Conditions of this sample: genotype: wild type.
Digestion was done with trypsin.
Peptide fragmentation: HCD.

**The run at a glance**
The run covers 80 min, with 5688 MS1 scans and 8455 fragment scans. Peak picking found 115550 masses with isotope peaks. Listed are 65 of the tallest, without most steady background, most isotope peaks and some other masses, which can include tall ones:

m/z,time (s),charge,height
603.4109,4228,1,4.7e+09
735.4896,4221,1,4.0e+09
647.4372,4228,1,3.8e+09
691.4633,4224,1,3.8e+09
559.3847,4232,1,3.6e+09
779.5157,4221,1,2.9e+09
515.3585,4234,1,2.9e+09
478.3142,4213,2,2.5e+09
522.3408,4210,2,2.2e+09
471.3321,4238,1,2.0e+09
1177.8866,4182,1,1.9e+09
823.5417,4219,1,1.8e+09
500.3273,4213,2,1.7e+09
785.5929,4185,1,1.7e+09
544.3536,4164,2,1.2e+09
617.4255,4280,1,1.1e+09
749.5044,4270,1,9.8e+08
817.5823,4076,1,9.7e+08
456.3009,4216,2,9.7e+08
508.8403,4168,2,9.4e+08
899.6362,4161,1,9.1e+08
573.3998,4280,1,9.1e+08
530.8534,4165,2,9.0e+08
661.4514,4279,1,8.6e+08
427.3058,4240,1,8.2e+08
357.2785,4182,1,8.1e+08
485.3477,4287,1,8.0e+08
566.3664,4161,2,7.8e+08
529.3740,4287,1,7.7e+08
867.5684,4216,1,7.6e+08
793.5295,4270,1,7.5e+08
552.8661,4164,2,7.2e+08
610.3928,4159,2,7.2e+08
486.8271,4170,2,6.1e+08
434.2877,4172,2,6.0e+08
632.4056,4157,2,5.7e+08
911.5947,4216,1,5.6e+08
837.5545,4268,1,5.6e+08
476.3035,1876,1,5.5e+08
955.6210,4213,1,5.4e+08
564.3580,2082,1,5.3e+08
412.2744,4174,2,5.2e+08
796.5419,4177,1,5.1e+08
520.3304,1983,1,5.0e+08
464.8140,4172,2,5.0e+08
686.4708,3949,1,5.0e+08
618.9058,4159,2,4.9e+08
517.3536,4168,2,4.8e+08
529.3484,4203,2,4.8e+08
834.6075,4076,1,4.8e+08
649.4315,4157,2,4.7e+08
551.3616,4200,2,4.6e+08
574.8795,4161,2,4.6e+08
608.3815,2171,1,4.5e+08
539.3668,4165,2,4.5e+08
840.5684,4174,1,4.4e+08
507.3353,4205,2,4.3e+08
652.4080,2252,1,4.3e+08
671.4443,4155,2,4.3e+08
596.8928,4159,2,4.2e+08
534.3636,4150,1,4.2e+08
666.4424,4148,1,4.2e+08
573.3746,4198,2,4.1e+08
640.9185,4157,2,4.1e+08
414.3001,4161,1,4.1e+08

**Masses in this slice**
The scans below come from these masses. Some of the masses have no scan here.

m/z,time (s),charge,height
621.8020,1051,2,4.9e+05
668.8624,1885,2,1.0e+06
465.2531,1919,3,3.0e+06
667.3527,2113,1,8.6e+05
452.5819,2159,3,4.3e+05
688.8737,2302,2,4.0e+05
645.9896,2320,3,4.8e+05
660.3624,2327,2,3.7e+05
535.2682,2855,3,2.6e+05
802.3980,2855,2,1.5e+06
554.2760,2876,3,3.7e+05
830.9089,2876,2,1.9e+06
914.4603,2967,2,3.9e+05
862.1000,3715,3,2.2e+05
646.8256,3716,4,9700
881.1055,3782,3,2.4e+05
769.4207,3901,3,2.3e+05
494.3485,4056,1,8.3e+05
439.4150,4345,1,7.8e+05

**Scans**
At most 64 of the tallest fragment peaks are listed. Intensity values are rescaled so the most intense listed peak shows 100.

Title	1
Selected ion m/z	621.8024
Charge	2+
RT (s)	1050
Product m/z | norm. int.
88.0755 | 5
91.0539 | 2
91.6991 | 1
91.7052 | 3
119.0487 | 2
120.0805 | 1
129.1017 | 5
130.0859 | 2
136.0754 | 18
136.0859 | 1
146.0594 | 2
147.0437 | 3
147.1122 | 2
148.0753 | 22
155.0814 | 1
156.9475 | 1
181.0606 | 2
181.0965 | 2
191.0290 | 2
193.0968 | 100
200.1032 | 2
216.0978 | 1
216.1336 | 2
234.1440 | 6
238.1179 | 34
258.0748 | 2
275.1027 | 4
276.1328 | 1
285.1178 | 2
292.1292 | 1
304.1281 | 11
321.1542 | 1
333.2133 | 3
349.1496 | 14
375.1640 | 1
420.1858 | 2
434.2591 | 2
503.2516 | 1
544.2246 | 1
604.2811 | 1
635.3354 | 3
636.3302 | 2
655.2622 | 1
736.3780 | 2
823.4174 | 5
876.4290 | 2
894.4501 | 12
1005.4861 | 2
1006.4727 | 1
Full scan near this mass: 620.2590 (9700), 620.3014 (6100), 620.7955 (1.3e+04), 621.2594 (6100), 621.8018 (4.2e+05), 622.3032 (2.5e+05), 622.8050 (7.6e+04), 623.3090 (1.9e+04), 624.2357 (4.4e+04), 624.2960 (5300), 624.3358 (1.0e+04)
Fragment matches:
147.1122 → y1
234.1440 → y2
333.2133 → y3
434.2591 → y4
635.3354 → y6
736.3780 → y7
823.4174 → y8
894.4501 → y9
349.1496 → b2
420.1858 → b3
129.1017 → y1-H2O
130.0859 → y1-NH3
216.1336 → y2-H2O
1005.4861 → y10-NH3
193.0968 → a1
321.1542 → a2
200.1032 → int(QA)
216.0978 → int(NT)
136.0754 → Imm-Y
Rank 1: (cam)-YQASTSNTVSK (0.75)

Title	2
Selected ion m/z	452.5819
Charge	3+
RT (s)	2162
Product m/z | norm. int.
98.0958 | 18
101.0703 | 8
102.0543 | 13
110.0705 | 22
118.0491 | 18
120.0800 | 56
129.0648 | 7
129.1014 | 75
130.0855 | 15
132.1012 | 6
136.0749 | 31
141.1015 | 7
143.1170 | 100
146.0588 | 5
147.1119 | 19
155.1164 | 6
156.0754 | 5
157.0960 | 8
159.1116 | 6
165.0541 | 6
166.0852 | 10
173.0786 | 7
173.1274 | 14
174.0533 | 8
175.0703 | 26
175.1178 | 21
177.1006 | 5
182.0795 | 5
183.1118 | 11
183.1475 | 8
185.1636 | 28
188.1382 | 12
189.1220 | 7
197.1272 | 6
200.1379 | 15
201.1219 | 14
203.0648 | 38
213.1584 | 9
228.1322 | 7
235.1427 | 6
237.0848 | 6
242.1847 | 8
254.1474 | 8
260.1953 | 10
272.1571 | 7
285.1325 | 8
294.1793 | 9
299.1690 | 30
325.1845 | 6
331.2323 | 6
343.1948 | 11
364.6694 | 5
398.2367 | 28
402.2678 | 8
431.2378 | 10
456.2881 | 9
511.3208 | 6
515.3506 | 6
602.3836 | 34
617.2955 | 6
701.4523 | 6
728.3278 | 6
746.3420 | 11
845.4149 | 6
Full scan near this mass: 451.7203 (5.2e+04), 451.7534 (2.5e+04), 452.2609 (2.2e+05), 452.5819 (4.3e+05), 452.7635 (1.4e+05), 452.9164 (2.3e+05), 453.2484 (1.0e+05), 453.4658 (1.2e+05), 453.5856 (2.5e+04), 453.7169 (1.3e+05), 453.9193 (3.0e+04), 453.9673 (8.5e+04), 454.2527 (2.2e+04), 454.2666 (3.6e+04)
Fragment matches:
147.1119 → y1
294.1793 → y2
431.2378 → y3
617.2955 → y5
746.3420 → y6
845.4149 → y7
299.1690 → b2
398.2367 → b3
511.3208 → b4
129.1014 → y1-H2O
130.0855 → y1-NH3
728.3278 → y6-H2O
364.6694 → y6-H2O++
143.1170 → a1
101.0703 → Imm-Q
102.0543 → Imm-E
110.0705 → Imm-H
120.0800 → Imm-F
Rank 1: (cam)-IQVLVEADHFK (0.75)

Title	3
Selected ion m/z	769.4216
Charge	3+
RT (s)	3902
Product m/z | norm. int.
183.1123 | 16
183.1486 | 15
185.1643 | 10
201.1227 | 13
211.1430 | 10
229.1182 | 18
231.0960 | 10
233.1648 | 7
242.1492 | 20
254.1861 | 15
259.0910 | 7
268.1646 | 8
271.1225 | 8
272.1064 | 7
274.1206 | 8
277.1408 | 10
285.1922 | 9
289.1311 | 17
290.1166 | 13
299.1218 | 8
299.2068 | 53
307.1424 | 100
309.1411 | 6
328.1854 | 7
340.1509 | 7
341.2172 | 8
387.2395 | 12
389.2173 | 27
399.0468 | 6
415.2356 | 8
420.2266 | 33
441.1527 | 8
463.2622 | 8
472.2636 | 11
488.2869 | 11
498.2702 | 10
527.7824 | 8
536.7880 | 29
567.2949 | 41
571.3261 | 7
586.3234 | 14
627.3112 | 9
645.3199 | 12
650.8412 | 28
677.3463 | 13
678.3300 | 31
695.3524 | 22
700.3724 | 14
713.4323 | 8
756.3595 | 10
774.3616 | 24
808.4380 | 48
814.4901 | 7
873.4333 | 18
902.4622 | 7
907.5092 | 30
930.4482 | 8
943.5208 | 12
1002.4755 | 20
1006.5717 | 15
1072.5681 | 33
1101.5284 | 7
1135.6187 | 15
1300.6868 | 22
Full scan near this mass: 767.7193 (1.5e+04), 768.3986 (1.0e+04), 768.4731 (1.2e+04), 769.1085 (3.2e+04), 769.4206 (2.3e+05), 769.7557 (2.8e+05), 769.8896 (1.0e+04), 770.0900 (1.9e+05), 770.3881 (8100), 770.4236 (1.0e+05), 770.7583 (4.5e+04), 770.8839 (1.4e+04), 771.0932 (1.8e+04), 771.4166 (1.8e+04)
Fragment matches:
307.1424 → y2
420.2266 → y3
567.2949 → y4
695.3524 → y5
808.4380 → y6
907.5092 → y7
1006.5717 → y8
1135.6187 → y9
299.2068 → b2
713.4323 → b6
814.4901 → b7
943.5208 → b8
472.2636 → b8++
1072.5681 → b9
536.7880 → b9++
586.3234 → b10++
1300.6868 → b11
650.8412 → b11++
700.3724 → b12++
289.1311 → y2-H2O
290.1166 → y2-NH3
678.3300 → y5-NH3
463.2622 → b8-H2O++
527.7824 → b9-H2O++
183.1486 → int(PL-CO)
201.1227 → int(EV-CO)
211.1430 → int(PL)
229.1182 → int(EV)
231.0960 → int(TE)
242.1492 → int(LQ)
259.0910 → int(EE)
268.1646 → int(PLG)
274.1206 → int(IC(cam))
328.1854 → int(VEV)
341.2172 → int(VLQ)
389.2173 → int(LQF)
415.2356 → int(PLGF)
488.2869 → int(VLQF)
645.3199 → int(PLGFTE)
Rank 1: (cam)-IKPLGFTEEVEVVLQFIC(cam)K (0.65)

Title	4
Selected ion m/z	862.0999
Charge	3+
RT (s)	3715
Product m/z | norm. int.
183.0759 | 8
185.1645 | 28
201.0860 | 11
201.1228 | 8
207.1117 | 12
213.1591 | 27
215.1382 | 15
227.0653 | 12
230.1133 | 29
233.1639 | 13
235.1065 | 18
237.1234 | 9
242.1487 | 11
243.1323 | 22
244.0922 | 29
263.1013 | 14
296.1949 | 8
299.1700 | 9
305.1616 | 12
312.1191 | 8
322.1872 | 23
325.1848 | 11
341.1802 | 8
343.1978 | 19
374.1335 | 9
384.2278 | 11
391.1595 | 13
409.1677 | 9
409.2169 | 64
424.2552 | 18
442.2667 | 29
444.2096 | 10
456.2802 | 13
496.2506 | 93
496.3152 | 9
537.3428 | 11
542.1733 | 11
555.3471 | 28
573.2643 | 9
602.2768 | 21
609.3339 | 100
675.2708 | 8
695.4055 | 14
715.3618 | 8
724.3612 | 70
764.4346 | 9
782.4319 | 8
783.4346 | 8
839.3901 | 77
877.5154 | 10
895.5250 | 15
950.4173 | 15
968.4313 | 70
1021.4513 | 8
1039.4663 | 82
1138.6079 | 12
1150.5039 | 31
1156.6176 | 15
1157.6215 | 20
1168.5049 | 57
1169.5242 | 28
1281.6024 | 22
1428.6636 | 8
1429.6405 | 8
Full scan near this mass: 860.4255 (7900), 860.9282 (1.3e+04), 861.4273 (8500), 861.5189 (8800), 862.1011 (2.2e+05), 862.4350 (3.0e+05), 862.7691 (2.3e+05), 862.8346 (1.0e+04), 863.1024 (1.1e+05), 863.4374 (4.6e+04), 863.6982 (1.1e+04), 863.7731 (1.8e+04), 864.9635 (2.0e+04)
Fragment matches:
322.1872 → y2
409.2169 → y3
496.2506 → y4
609.3339 → y5
724.3612 → y6
839.3901 → y7
968.4313 → y8
1039.4663 → y9
1168.5049 → y10
1281.6024 → y11
1428.6636 → y12
213.1591 → b2
442.2667 → b4
555.3471 → b5
1156.6176 → b11
305.1616 → y2-NH3
950.4173 → y8-H2O
1021.4513 → y9-H2O
1150.5039 → y10-H2O
296.1949 → b3-H2O
424.2552 → b4-H2O
537.3428 → b5-H2O
695.4055 → b7-H2O
782.4319 → b8-H2O
895.5250 → b9-H2O
1138.6079 → b11-H2O
185.1645 → a2
183.0759 → int(EA-H2O)
201.0860 → int(EA)
201.1228 → int(SI)
207.1117 → int(SF-CO)
215.1382 → int(LT)
230.1133 → int(TQ)
235.1065 → int(SF)
242.1487 → int(QI)
243.1323 → int(LE)
244.0922 → int(QD)
263.1013 → int(DF)
299.1700 → int(QIG)
325.1848 → int(LTQ-H2O)
343.1978 → int(LTQ)
391.1595 → int(QDF)
444.2096 → int(SIQD)
456.2802 → int(LTQI)
1157.6215 → b11 M+1
Rank 1: VLTQIGTSIQDFLEAEDDLSSFR (0.99)

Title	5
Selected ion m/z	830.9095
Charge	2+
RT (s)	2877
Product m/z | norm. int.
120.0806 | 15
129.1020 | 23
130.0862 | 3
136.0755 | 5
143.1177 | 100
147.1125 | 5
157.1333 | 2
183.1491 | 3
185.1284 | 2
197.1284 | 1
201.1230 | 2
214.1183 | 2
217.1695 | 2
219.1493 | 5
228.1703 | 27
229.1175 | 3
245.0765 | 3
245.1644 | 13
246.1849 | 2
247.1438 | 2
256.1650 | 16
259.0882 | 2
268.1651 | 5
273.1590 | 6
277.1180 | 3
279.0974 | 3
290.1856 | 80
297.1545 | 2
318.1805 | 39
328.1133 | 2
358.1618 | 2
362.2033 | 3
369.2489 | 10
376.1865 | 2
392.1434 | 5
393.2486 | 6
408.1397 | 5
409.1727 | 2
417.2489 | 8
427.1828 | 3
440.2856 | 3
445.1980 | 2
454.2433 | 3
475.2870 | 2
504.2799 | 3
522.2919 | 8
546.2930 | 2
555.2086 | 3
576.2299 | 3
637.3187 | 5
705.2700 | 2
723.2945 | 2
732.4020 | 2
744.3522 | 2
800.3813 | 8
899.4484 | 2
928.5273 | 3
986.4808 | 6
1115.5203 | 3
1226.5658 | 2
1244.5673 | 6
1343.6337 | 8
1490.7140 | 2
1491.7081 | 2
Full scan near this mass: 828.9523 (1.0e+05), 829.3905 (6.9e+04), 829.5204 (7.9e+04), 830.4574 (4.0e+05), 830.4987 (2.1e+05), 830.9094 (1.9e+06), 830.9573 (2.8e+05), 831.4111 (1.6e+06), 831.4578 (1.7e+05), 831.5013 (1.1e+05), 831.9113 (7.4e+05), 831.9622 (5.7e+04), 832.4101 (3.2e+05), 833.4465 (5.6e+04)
Fragment matches:
147.1125 → y1
393.2486 → y3
522.2919 → y4
637.3187 → y5
800.3813 → y6
899.4484 → y7
986.4808 → y8
1115.5203 → y9
1244.5673 → y10
1343.6337 → y11
1490.7140 → y12
318.1805 → b2
417.2489 → b3
546.2930 → b4
129.1020 → y1-H2O
130.0862 → y1-NH3
228.1703 → y2-H2O
504.2799 → y4-H2O
1226.5658 → y10-H2O
744.3522 → b6-H2O
143.1177 → a1
290.1856 → a2
201.1230 → int(VE-CO)
219.1493 → int(FV-CO)
229.1175 → int(VE)
245.0765 → int(DE)
247.1438 → int(FV)
277.1180 → int(EF)
279.0974 → int(YD)
358.1618 → int(VEE)
376.1865 → int(FVE)
392.1434 → int(DEF)
408.1397 → int(YDE)
555.2086 → int(YDEF)
120.0806 → Imm-F
136.0755 → Imm-Y
1491.7081 → y12 M+1
Rank 1: (cam)-IFVEESVYDEFVK (0.90)

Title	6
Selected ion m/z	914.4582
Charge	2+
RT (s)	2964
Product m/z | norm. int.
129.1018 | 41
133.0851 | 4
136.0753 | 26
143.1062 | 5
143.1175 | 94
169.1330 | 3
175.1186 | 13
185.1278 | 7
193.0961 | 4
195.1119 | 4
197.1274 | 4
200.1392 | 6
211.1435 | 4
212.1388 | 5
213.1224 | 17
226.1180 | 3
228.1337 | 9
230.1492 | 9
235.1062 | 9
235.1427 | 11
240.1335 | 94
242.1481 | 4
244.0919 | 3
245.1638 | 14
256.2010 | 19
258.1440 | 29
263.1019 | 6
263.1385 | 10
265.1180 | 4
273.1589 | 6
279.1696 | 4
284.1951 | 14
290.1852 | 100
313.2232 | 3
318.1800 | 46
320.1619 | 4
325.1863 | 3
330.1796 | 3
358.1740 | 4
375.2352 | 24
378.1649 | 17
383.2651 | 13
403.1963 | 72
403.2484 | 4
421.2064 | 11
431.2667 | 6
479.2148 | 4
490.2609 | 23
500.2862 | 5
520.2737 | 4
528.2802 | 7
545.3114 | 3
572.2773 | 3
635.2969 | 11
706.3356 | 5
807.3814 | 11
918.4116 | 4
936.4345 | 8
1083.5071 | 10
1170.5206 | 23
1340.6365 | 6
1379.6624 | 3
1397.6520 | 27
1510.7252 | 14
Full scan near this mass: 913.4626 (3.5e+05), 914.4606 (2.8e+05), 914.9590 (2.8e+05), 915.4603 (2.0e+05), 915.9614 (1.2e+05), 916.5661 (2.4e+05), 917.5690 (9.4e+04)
Fragment matches:
175.1186 → y1
375.2352 → y3
490.2609 → y4
706.3356 → y6
807.3814 → y7
936.4345 → y8
1083.5071 → y9
1170.5206 → y10
1340.6365 → y12
1397.6520 → y13
1510.7252 → y14
318.1800 → b2
431.2667 → b3
545.3114 → b5
918.4116 → y8-H2O
1379.6624 → y13-H2O
143.1175 → a1
290.1852 → a2
228.1337 → int(IGG)
235.1062 → int(SF)
240.1335 → int(GLS-H2O)
258.1440 → int(GLS)
378.1649 → int(FET)
479.2148 → int(FETT)
Rank 1: (cam)-LFIGGLSFETTDDSLR (0.65)

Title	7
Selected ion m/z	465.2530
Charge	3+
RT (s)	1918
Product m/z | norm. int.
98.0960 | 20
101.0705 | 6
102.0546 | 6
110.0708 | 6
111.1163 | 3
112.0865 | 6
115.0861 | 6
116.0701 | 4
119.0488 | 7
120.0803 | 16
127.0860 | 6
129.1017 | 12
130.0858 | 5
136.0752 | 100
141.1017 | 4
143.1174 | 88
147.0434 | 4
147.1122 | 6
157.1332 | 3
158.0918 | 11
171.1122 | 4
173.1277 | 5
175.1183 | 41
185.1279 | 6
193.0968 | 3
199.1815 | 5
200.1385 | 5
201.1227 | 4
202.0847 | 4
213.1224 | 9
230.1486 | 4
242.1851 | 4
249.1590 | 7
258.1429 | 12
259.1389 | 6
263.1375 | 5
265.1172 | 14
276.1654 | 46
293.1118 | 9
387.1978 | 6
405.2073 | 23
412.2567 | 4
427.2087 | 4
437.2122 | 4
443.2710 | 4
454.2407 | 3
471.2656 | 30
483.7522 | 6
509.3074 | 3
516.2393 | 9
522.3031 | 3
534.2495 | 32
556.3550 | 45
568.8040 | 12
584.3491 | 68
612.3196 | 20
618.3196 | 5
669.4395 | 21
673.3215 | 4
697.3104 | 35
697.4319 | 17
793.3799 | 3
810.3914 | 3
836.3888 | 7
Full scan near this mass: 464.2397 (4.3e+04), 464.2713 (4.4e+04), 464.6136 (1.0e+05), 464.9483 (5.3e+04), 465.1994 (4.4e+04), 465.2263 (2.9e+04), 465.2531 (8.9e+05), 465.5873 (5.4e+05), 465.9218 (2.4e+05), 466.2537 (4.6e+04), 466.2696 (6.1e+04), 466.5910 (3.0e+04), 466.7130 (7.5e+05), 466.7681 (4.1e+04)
Fragment matches:
175.1183 → y1
276.1654 → y2
405.2073 → y3
534.2495 → y4
697.3104 → y5
810.3914 → y6
471.2656 → b4
584.3491 → b5
697.4319 → b6
158.0918 → y1-NH3
259.1389 → y2-NH3
387.1978 → y3-H2O
516.2393 → y4-H2O
454.2407 → b4-NH3
443.2710 → a4
556.3550 → a5
669.4395 → a6
143.1174 → int(GL-CO)
171.1122 → int(GL)
173.1277 → int(IS-CO)
201.1227 → int(IS)
258.1429 → int(ISG)
265.1172 → int(YE-CO)
293.1118 → int(YE)
102.0546 → Imm-E
112.0865 → Imm-R-NH3
136.0752 → Imm-Y
Rank 1: (cam)-RISGLIYEETR (0.70)

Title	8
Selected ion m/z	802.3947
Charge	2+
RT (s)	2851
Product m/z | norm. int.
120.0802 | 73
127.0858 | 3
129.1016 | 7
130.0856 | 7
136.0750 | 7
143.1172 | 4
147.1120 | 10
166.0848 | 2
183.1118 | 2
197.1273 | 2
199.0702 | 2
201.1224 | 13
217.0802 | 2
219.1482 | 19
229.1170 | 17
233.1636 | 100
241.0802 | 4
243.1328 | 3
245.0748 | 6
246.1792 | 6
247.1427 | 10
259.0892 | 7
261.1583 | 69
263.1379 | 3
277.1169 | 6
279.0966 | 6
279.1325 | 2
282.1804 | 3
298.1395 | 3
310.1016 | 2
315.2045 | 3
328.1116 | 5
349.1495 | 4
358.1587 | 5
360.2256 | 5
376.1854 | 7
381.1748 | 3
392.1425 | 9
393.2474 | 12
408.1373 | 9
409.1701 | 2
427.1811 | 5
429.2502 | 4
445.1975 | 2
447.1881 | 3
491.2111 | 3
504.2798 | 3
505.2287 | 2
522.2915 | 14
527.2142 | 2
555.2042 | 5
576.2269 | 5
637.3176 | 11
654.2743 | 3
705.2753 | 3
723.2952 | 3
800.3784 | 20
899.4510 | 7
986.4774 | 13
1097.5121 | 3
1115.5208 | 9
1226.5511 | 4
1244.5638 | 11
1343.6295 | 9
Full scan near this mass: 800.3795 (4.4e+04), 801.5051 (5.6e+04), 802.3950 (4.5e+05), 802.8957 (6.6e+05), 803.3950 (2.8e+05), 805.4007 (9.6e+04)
Compared with scan 5, this peptide measures about 57.03 Da lighter. The peaks in common include scan 5's y4, y5, y6, y7, y8, y9, y10 and y11. Shifted by that mass: scan 5's b2 to 261.1583, b3 to 360.2256.
Fragment matches:
147.1120 → y1
246.1792 → y2
393.2474 → y3
522.2915 → y4
637.3176 → y5
800.3784 → y6
899.4510 → y7
986.4774 → y8
1115.5208 → y9
1244.5638 → y10
1343.6295 → y11
261.1583 → b2
360.2256 → b3
129.1016 → y1-H2O
130.0856 → y1-NH3
504.2798 → y4-H2O
1097.5121 → y9-H2O
1226.5511 → y10-H2O
233.1636 → a2
199.0702 → int(ES-H2O)
201.1224 → int(VE-CO)
217.0802 → int(ES)
219.1482 → int(FV-CO)
229.1170 → int(VE)
241.0802 → int(EE-H2O)
245.0748 → int(DE)
247.1427 → int(FV)
259.0892 → int(EE)
263.1379 → int(VY)
277.1169 → int(EF)
279.0966 → int(YD)
358.1587 → int(VEE)
376.1854 → int(FVE)
392.1425 → int(DEF)
408.1373 → int(YDE)
491.2111 → int(DEFV)
505.2287 → int(FVEE)
555.2042 → int(YDEF)
120.0802 → Imm-F
136.0750 → Imm-Y
Rank 1: IFVEESVYDEFVK (0.99)

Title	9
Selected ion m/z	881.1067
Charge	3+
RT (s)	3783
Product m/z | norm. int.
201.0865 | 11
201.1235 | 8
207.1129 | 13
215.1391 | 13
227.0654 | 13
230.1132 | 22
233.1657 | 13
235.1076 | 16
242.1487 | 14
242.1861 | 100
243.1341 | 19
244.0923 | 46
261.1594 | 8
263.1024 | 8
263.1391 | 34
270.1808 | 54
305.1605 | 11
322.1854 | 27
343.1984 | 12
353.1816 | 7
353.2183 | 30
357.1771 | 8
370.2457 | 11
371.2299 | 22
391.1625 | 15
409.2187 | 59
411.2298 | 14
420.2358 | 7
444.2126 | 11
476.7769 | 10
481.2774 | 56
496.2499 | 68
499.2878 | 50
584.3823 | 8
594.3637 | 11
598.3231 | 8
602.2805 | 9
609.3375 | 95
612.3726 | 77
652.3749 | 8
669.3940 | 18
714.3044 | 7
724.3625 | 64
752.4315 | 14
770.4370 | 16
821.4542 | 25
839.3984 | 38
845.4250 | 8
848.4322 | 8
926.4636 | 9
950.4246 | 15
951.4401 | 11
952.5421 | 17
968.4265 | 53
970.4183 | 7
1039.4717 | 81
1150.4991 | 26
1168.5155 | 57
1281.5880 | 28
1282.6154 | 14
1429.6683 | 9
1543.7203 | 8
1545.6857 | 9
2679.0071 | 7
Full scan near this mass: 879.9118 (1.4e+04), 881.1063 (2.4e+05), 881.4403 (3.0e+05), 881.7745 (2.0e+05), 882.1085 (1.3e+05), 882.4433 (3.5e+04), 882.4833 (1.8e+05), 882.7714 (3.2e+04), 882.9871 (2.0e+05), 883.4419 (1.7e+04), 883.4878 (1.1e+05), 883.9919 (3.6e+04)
Compared with scan 4, this peptide measures about 57.02 Da heavier. Recurring here: scan 4's y4, y5, y6, y7, y8, y9, y10 and y11. Shifted by that mass: that scan's b2 to 270.1808, b4 to 499.2878, b5 to 612.3726.
Fragment matches:
322.1854 → y2
409.2187 → y3
496.2499 → y4
609.3375 → y5
724.3625 → y6
839.3984 → y7
968.4265 → y8
1039.4717 → y9
1168.5155 → y10
1281.5880 → y11
270.1808 → b2
371.2299 → b3
499.2878 → b4
612.3726 → b5
669.3940 → b6
770.4370 → b7
305.1605 → y2-NH3
950.4246 → y8-H2O
1150.4991 → y10-H2O
353.2183 → b3-H2O
481.2774 → b4-H2O
594.3637 → b5-H2O
652.3749 → b6-NH3
752.4315 → b7-H2O
952.5421 → b9-H2O
242.1861 → a2
201.0865 → int(EA)
201.1235 → int(SI)
207.1129 → int(SF-CO)
215.1391 → int(LT)
230.1132 → int(TQ)
233.1657 → int(FL-CO)
235.1076 → int(SF)
242.1487 → int(QI)
243.1341 → int(LE)
244.0923 → int(QD)
261.1594 → int(FL)
263.1024 → int(DF)
343.1984 → int(LTQ)
357.1771 → int(IQD)
391.1625 → int(QDF)
444.2126 → int(SIQD)
Rank 1: (cam)-VLTQIGTSIQDFLEAEDDLSSFR (0.75)

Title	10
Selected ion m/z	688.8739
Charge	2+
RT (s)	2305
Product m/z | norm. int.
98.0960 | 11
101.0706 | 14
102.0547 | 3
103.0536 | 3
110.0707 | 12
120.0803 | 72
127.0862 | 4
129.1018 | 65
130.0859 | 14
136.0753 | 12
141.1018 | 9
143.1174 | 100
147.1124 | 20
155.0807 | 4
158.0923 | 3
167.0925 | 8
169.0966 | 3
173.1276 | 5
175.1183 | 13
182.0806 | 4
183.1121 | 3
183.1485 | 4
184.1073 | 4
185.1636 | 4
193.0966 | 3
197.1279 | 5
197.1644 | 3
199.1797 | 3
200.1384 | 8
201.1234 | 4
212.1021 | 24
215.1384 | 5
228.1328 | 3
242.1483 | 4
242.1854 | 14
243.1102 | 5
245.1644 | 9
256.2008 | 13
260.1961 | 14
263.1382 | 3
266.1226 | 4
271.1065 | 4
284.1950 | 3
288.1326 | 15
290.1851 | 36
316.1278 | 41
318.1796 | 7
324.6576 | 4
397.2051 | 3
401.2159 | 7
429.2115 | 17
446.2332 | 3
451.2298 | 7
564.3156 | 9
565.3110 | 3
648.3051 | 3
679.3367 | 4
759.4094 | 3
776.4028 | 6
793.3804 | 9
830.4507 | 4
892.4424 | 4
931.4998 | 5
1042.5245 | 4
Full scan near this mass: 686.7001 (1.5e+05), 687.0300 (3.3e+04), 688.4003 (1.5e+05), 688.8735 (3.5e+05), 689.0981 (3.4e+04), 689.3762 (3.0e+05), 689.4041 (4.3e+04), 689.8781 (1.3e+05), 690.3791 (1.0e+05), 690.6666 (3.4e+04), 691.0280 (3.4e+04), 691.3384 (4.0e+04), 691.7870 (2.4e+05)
Fragment matches:
147.1124 → y1
260.1961 → y2
759.4094 → y6
830.4507 → y7
931.4998 → y8
318.1796 → b2
446.2332 → b3
129.1018 → y1-H2O
130.0859 → y1-NH3
242.1854 → y2-H2O
1042.5245 → y9-NH3
429.2115 → b3-NH3
143.1174 → a1
290.1851 → a2
242.1483 → int(LQ)
101.0706 → Imm-Q
102.0547 → Imm-E
120.0803 → Imm-F
Rank 1: (cam)-LFQTALQEEIK (0.45)

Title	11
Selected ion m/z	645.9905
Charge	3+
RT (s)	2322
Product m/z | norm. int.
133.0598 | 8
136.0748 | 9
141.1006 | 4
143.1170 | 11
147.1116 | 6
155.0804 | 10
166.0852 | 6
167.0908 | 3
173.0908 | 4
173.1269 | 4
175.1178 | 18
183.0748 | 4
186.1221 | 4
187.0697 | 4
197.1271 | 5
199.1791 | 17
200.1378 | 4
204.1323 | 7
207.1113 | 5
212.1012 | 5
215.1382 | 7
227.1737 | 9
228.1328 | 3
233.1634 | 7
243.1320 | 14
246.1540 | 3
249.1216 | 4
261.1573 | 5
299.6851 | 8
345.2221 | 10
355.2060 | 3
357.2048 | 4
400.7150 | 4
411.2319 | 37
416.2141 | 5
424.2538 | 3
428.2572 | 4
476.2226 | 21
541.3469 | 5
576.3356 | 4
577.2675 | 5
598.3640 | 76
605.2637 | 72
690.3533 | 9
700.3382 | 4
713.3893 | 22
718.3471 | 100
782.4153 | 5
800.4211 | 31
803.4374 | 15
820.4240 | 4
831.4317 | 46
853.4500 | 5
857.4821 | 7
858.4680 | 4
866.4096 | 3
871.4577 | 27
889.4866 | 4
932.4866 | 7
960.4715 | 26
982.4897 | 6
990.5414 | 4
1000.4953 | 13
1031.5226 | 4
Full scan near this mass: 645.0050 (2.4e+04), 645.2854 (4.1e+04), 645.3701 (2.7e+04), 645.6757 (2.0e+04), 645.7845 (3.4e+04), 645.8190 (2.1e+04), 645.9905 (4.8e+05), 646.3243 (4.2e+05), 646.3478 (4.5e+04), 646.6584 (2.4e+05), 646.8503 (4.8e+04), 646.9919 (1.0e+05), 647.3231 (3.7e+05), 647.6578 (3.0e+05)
Fragment matches: none made
Rank 1: unassigned

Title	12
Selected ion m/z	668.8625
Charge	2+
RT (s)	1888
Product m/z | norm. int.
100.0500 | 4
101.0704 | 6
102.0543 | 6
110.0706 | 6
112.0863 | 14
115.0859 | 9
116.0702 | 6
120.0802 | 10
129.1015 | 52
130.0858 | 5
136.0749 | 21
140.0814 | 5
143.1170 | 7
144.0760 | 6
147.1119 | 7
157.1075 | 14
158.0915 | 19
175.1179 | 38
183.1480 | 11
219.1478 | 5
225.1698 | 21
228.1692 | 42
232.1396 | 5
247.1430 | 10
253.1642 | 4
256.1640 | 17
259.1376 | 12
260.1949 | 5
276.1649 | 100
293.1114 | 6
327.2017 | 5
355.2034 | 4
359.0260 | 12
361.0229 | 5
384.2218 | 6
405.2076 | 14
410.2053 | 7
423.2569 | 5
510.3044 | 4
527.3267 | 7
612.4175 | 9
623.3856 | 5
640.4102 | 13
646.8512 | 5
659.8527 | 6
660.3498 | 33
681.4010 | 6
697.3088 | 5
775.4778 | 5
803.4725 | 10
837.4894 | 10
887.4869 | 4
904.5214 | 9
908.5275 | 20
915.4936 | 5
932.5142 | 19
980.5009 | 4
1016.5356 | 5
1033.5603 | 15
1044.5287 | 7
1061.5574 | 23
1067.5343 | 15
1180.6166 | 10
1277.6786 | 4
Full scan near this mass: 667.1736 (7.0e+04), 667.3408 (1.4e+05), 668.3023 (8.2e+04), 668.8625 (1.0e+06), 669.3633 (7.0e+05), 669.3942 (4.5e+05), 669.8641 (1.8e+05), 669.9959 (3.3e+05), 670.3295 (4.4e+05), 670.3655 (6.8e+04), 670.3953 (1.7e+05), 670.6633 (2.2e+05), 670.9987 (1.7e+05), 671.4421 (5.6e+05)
Fragment matches:
175.1179 → y1
276.1649 → y2
405.2076 → y3
697.3088 → y5
980.5009 → y8
1067.5343 → y9
1180.6166 → y10
527.3267 → b5
640.4102 → b6
803.4725 → b7
932.5142 → b8
1061.5574 → b9
157.1075 → y1-H2O
158.0915 → y1-NH3
259.1376 → y2-NH3
253.1642 → b2-NH3
510.3044 → b5-NH3
623.3856 → b6-NH3
915.4936 → b8-NH3
1044.5287 → b9-NH3
612.4175 → a6
775.4778 → a7
904.5214 → a8
1033.5603 → a9
659.8527 → parent-H2O++
660.3498 → parent-NH3++
293.1114 → int(YE)
102.0543 → Imm-E
112.0863 → Imm-R-NH3
136.0749 → Imm-Y
Rank 1: RISGLIYEETR (0.99)

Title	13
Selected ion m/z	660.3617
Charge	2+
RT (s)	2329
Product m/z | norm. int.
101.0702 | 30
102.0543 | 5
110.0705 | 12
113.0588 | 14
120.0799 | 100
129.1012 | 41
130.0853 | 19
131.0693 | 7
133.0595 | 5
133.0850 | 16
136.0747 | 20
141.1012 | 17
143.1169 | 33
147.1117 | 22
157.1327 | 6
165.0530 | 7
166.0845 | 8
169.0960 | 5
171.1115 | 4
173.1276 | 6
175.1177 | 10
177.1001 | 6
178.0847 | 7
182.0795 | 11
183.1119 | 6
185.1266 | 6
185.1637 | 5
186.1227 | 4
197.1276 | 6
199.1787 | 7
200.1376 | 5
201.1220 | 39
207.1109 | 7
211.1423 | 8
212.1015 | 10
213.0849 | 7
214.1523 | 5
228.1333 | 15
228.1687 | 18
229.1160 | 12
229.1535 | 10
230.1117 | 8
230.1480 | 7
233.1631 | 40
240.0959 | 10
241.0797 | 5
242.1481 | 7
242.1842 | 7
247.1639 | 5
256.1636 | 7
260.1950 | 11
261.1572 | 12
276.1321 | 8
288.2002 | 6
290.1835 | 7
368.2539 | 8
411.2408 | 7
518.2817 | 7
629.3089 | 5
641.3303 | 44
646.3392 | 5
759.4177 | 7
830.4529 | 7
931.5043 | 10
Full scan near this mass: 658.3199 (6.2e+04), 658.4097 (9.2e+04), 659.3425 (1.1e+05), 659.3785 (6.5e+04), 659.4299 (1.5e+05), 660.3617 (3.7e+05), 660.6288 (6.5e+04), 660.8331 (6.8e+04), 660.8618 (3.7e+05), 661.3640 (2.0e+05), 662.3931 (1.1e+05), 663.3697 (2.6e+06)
Fragment matches:
147.1117 → y1
260.1950 → y2
518.2817 → y4
646.3392 → y5
759.4177 → y6
830.4529 → y7
931.5043 → y8
261.1572 → b2
129.1012 → y1-H2O
130.0853 → y1-NH3
242.1842 → y2-H2O
629.3089 → y5-NH3
233.1631 → a2
101.0702 → Imm-Q
102.0543 → Imm-E
120.0799 → Imm-F
Rank 1: LFQTALQEEIK (0.99)

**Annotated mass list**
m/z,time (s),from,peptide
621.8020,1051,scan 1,(cam)-YQASTSNTVSK (uncertain)
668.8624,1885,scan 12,RISGLIYEETR
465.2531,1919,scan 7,(cam)-RISGLIYEETR (uncertain)
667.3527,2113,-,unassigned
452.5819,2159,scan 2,(cam)-IQVLVEADHFK (uncertain)
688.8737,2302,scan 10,(cam)-LFQTALQEEIK (only a guess)
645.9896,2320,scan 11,unassigned
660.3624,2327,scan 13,LFQTALQEEIK
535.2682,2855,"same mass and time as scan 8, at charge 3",IFVEESVYDEFVK
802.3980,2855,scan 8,IFVEESVYDEFVK
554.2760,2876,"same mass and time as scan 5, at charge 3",(cam)-IFVEESVYDEFVK
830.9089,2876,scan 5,(cam)-IFVEESVYDEFVK
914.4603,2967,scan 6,(cam)-LFIGGLSFETTDDSLR (uncertain)
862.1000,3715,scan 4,VLTQIGTSIQDFLEAEDDLSSFR
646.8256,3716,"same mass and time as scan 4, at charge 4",VLTQIGTSIQDFLEAEDDLSSFR
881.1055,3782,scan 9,(cam)-VLTQIGTSIQDFLEAEDDLSSFR (uncertain)
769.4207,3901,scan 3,(cam)-IKPLGFTEEVEVVLQFIC(cam)K (uncertain)
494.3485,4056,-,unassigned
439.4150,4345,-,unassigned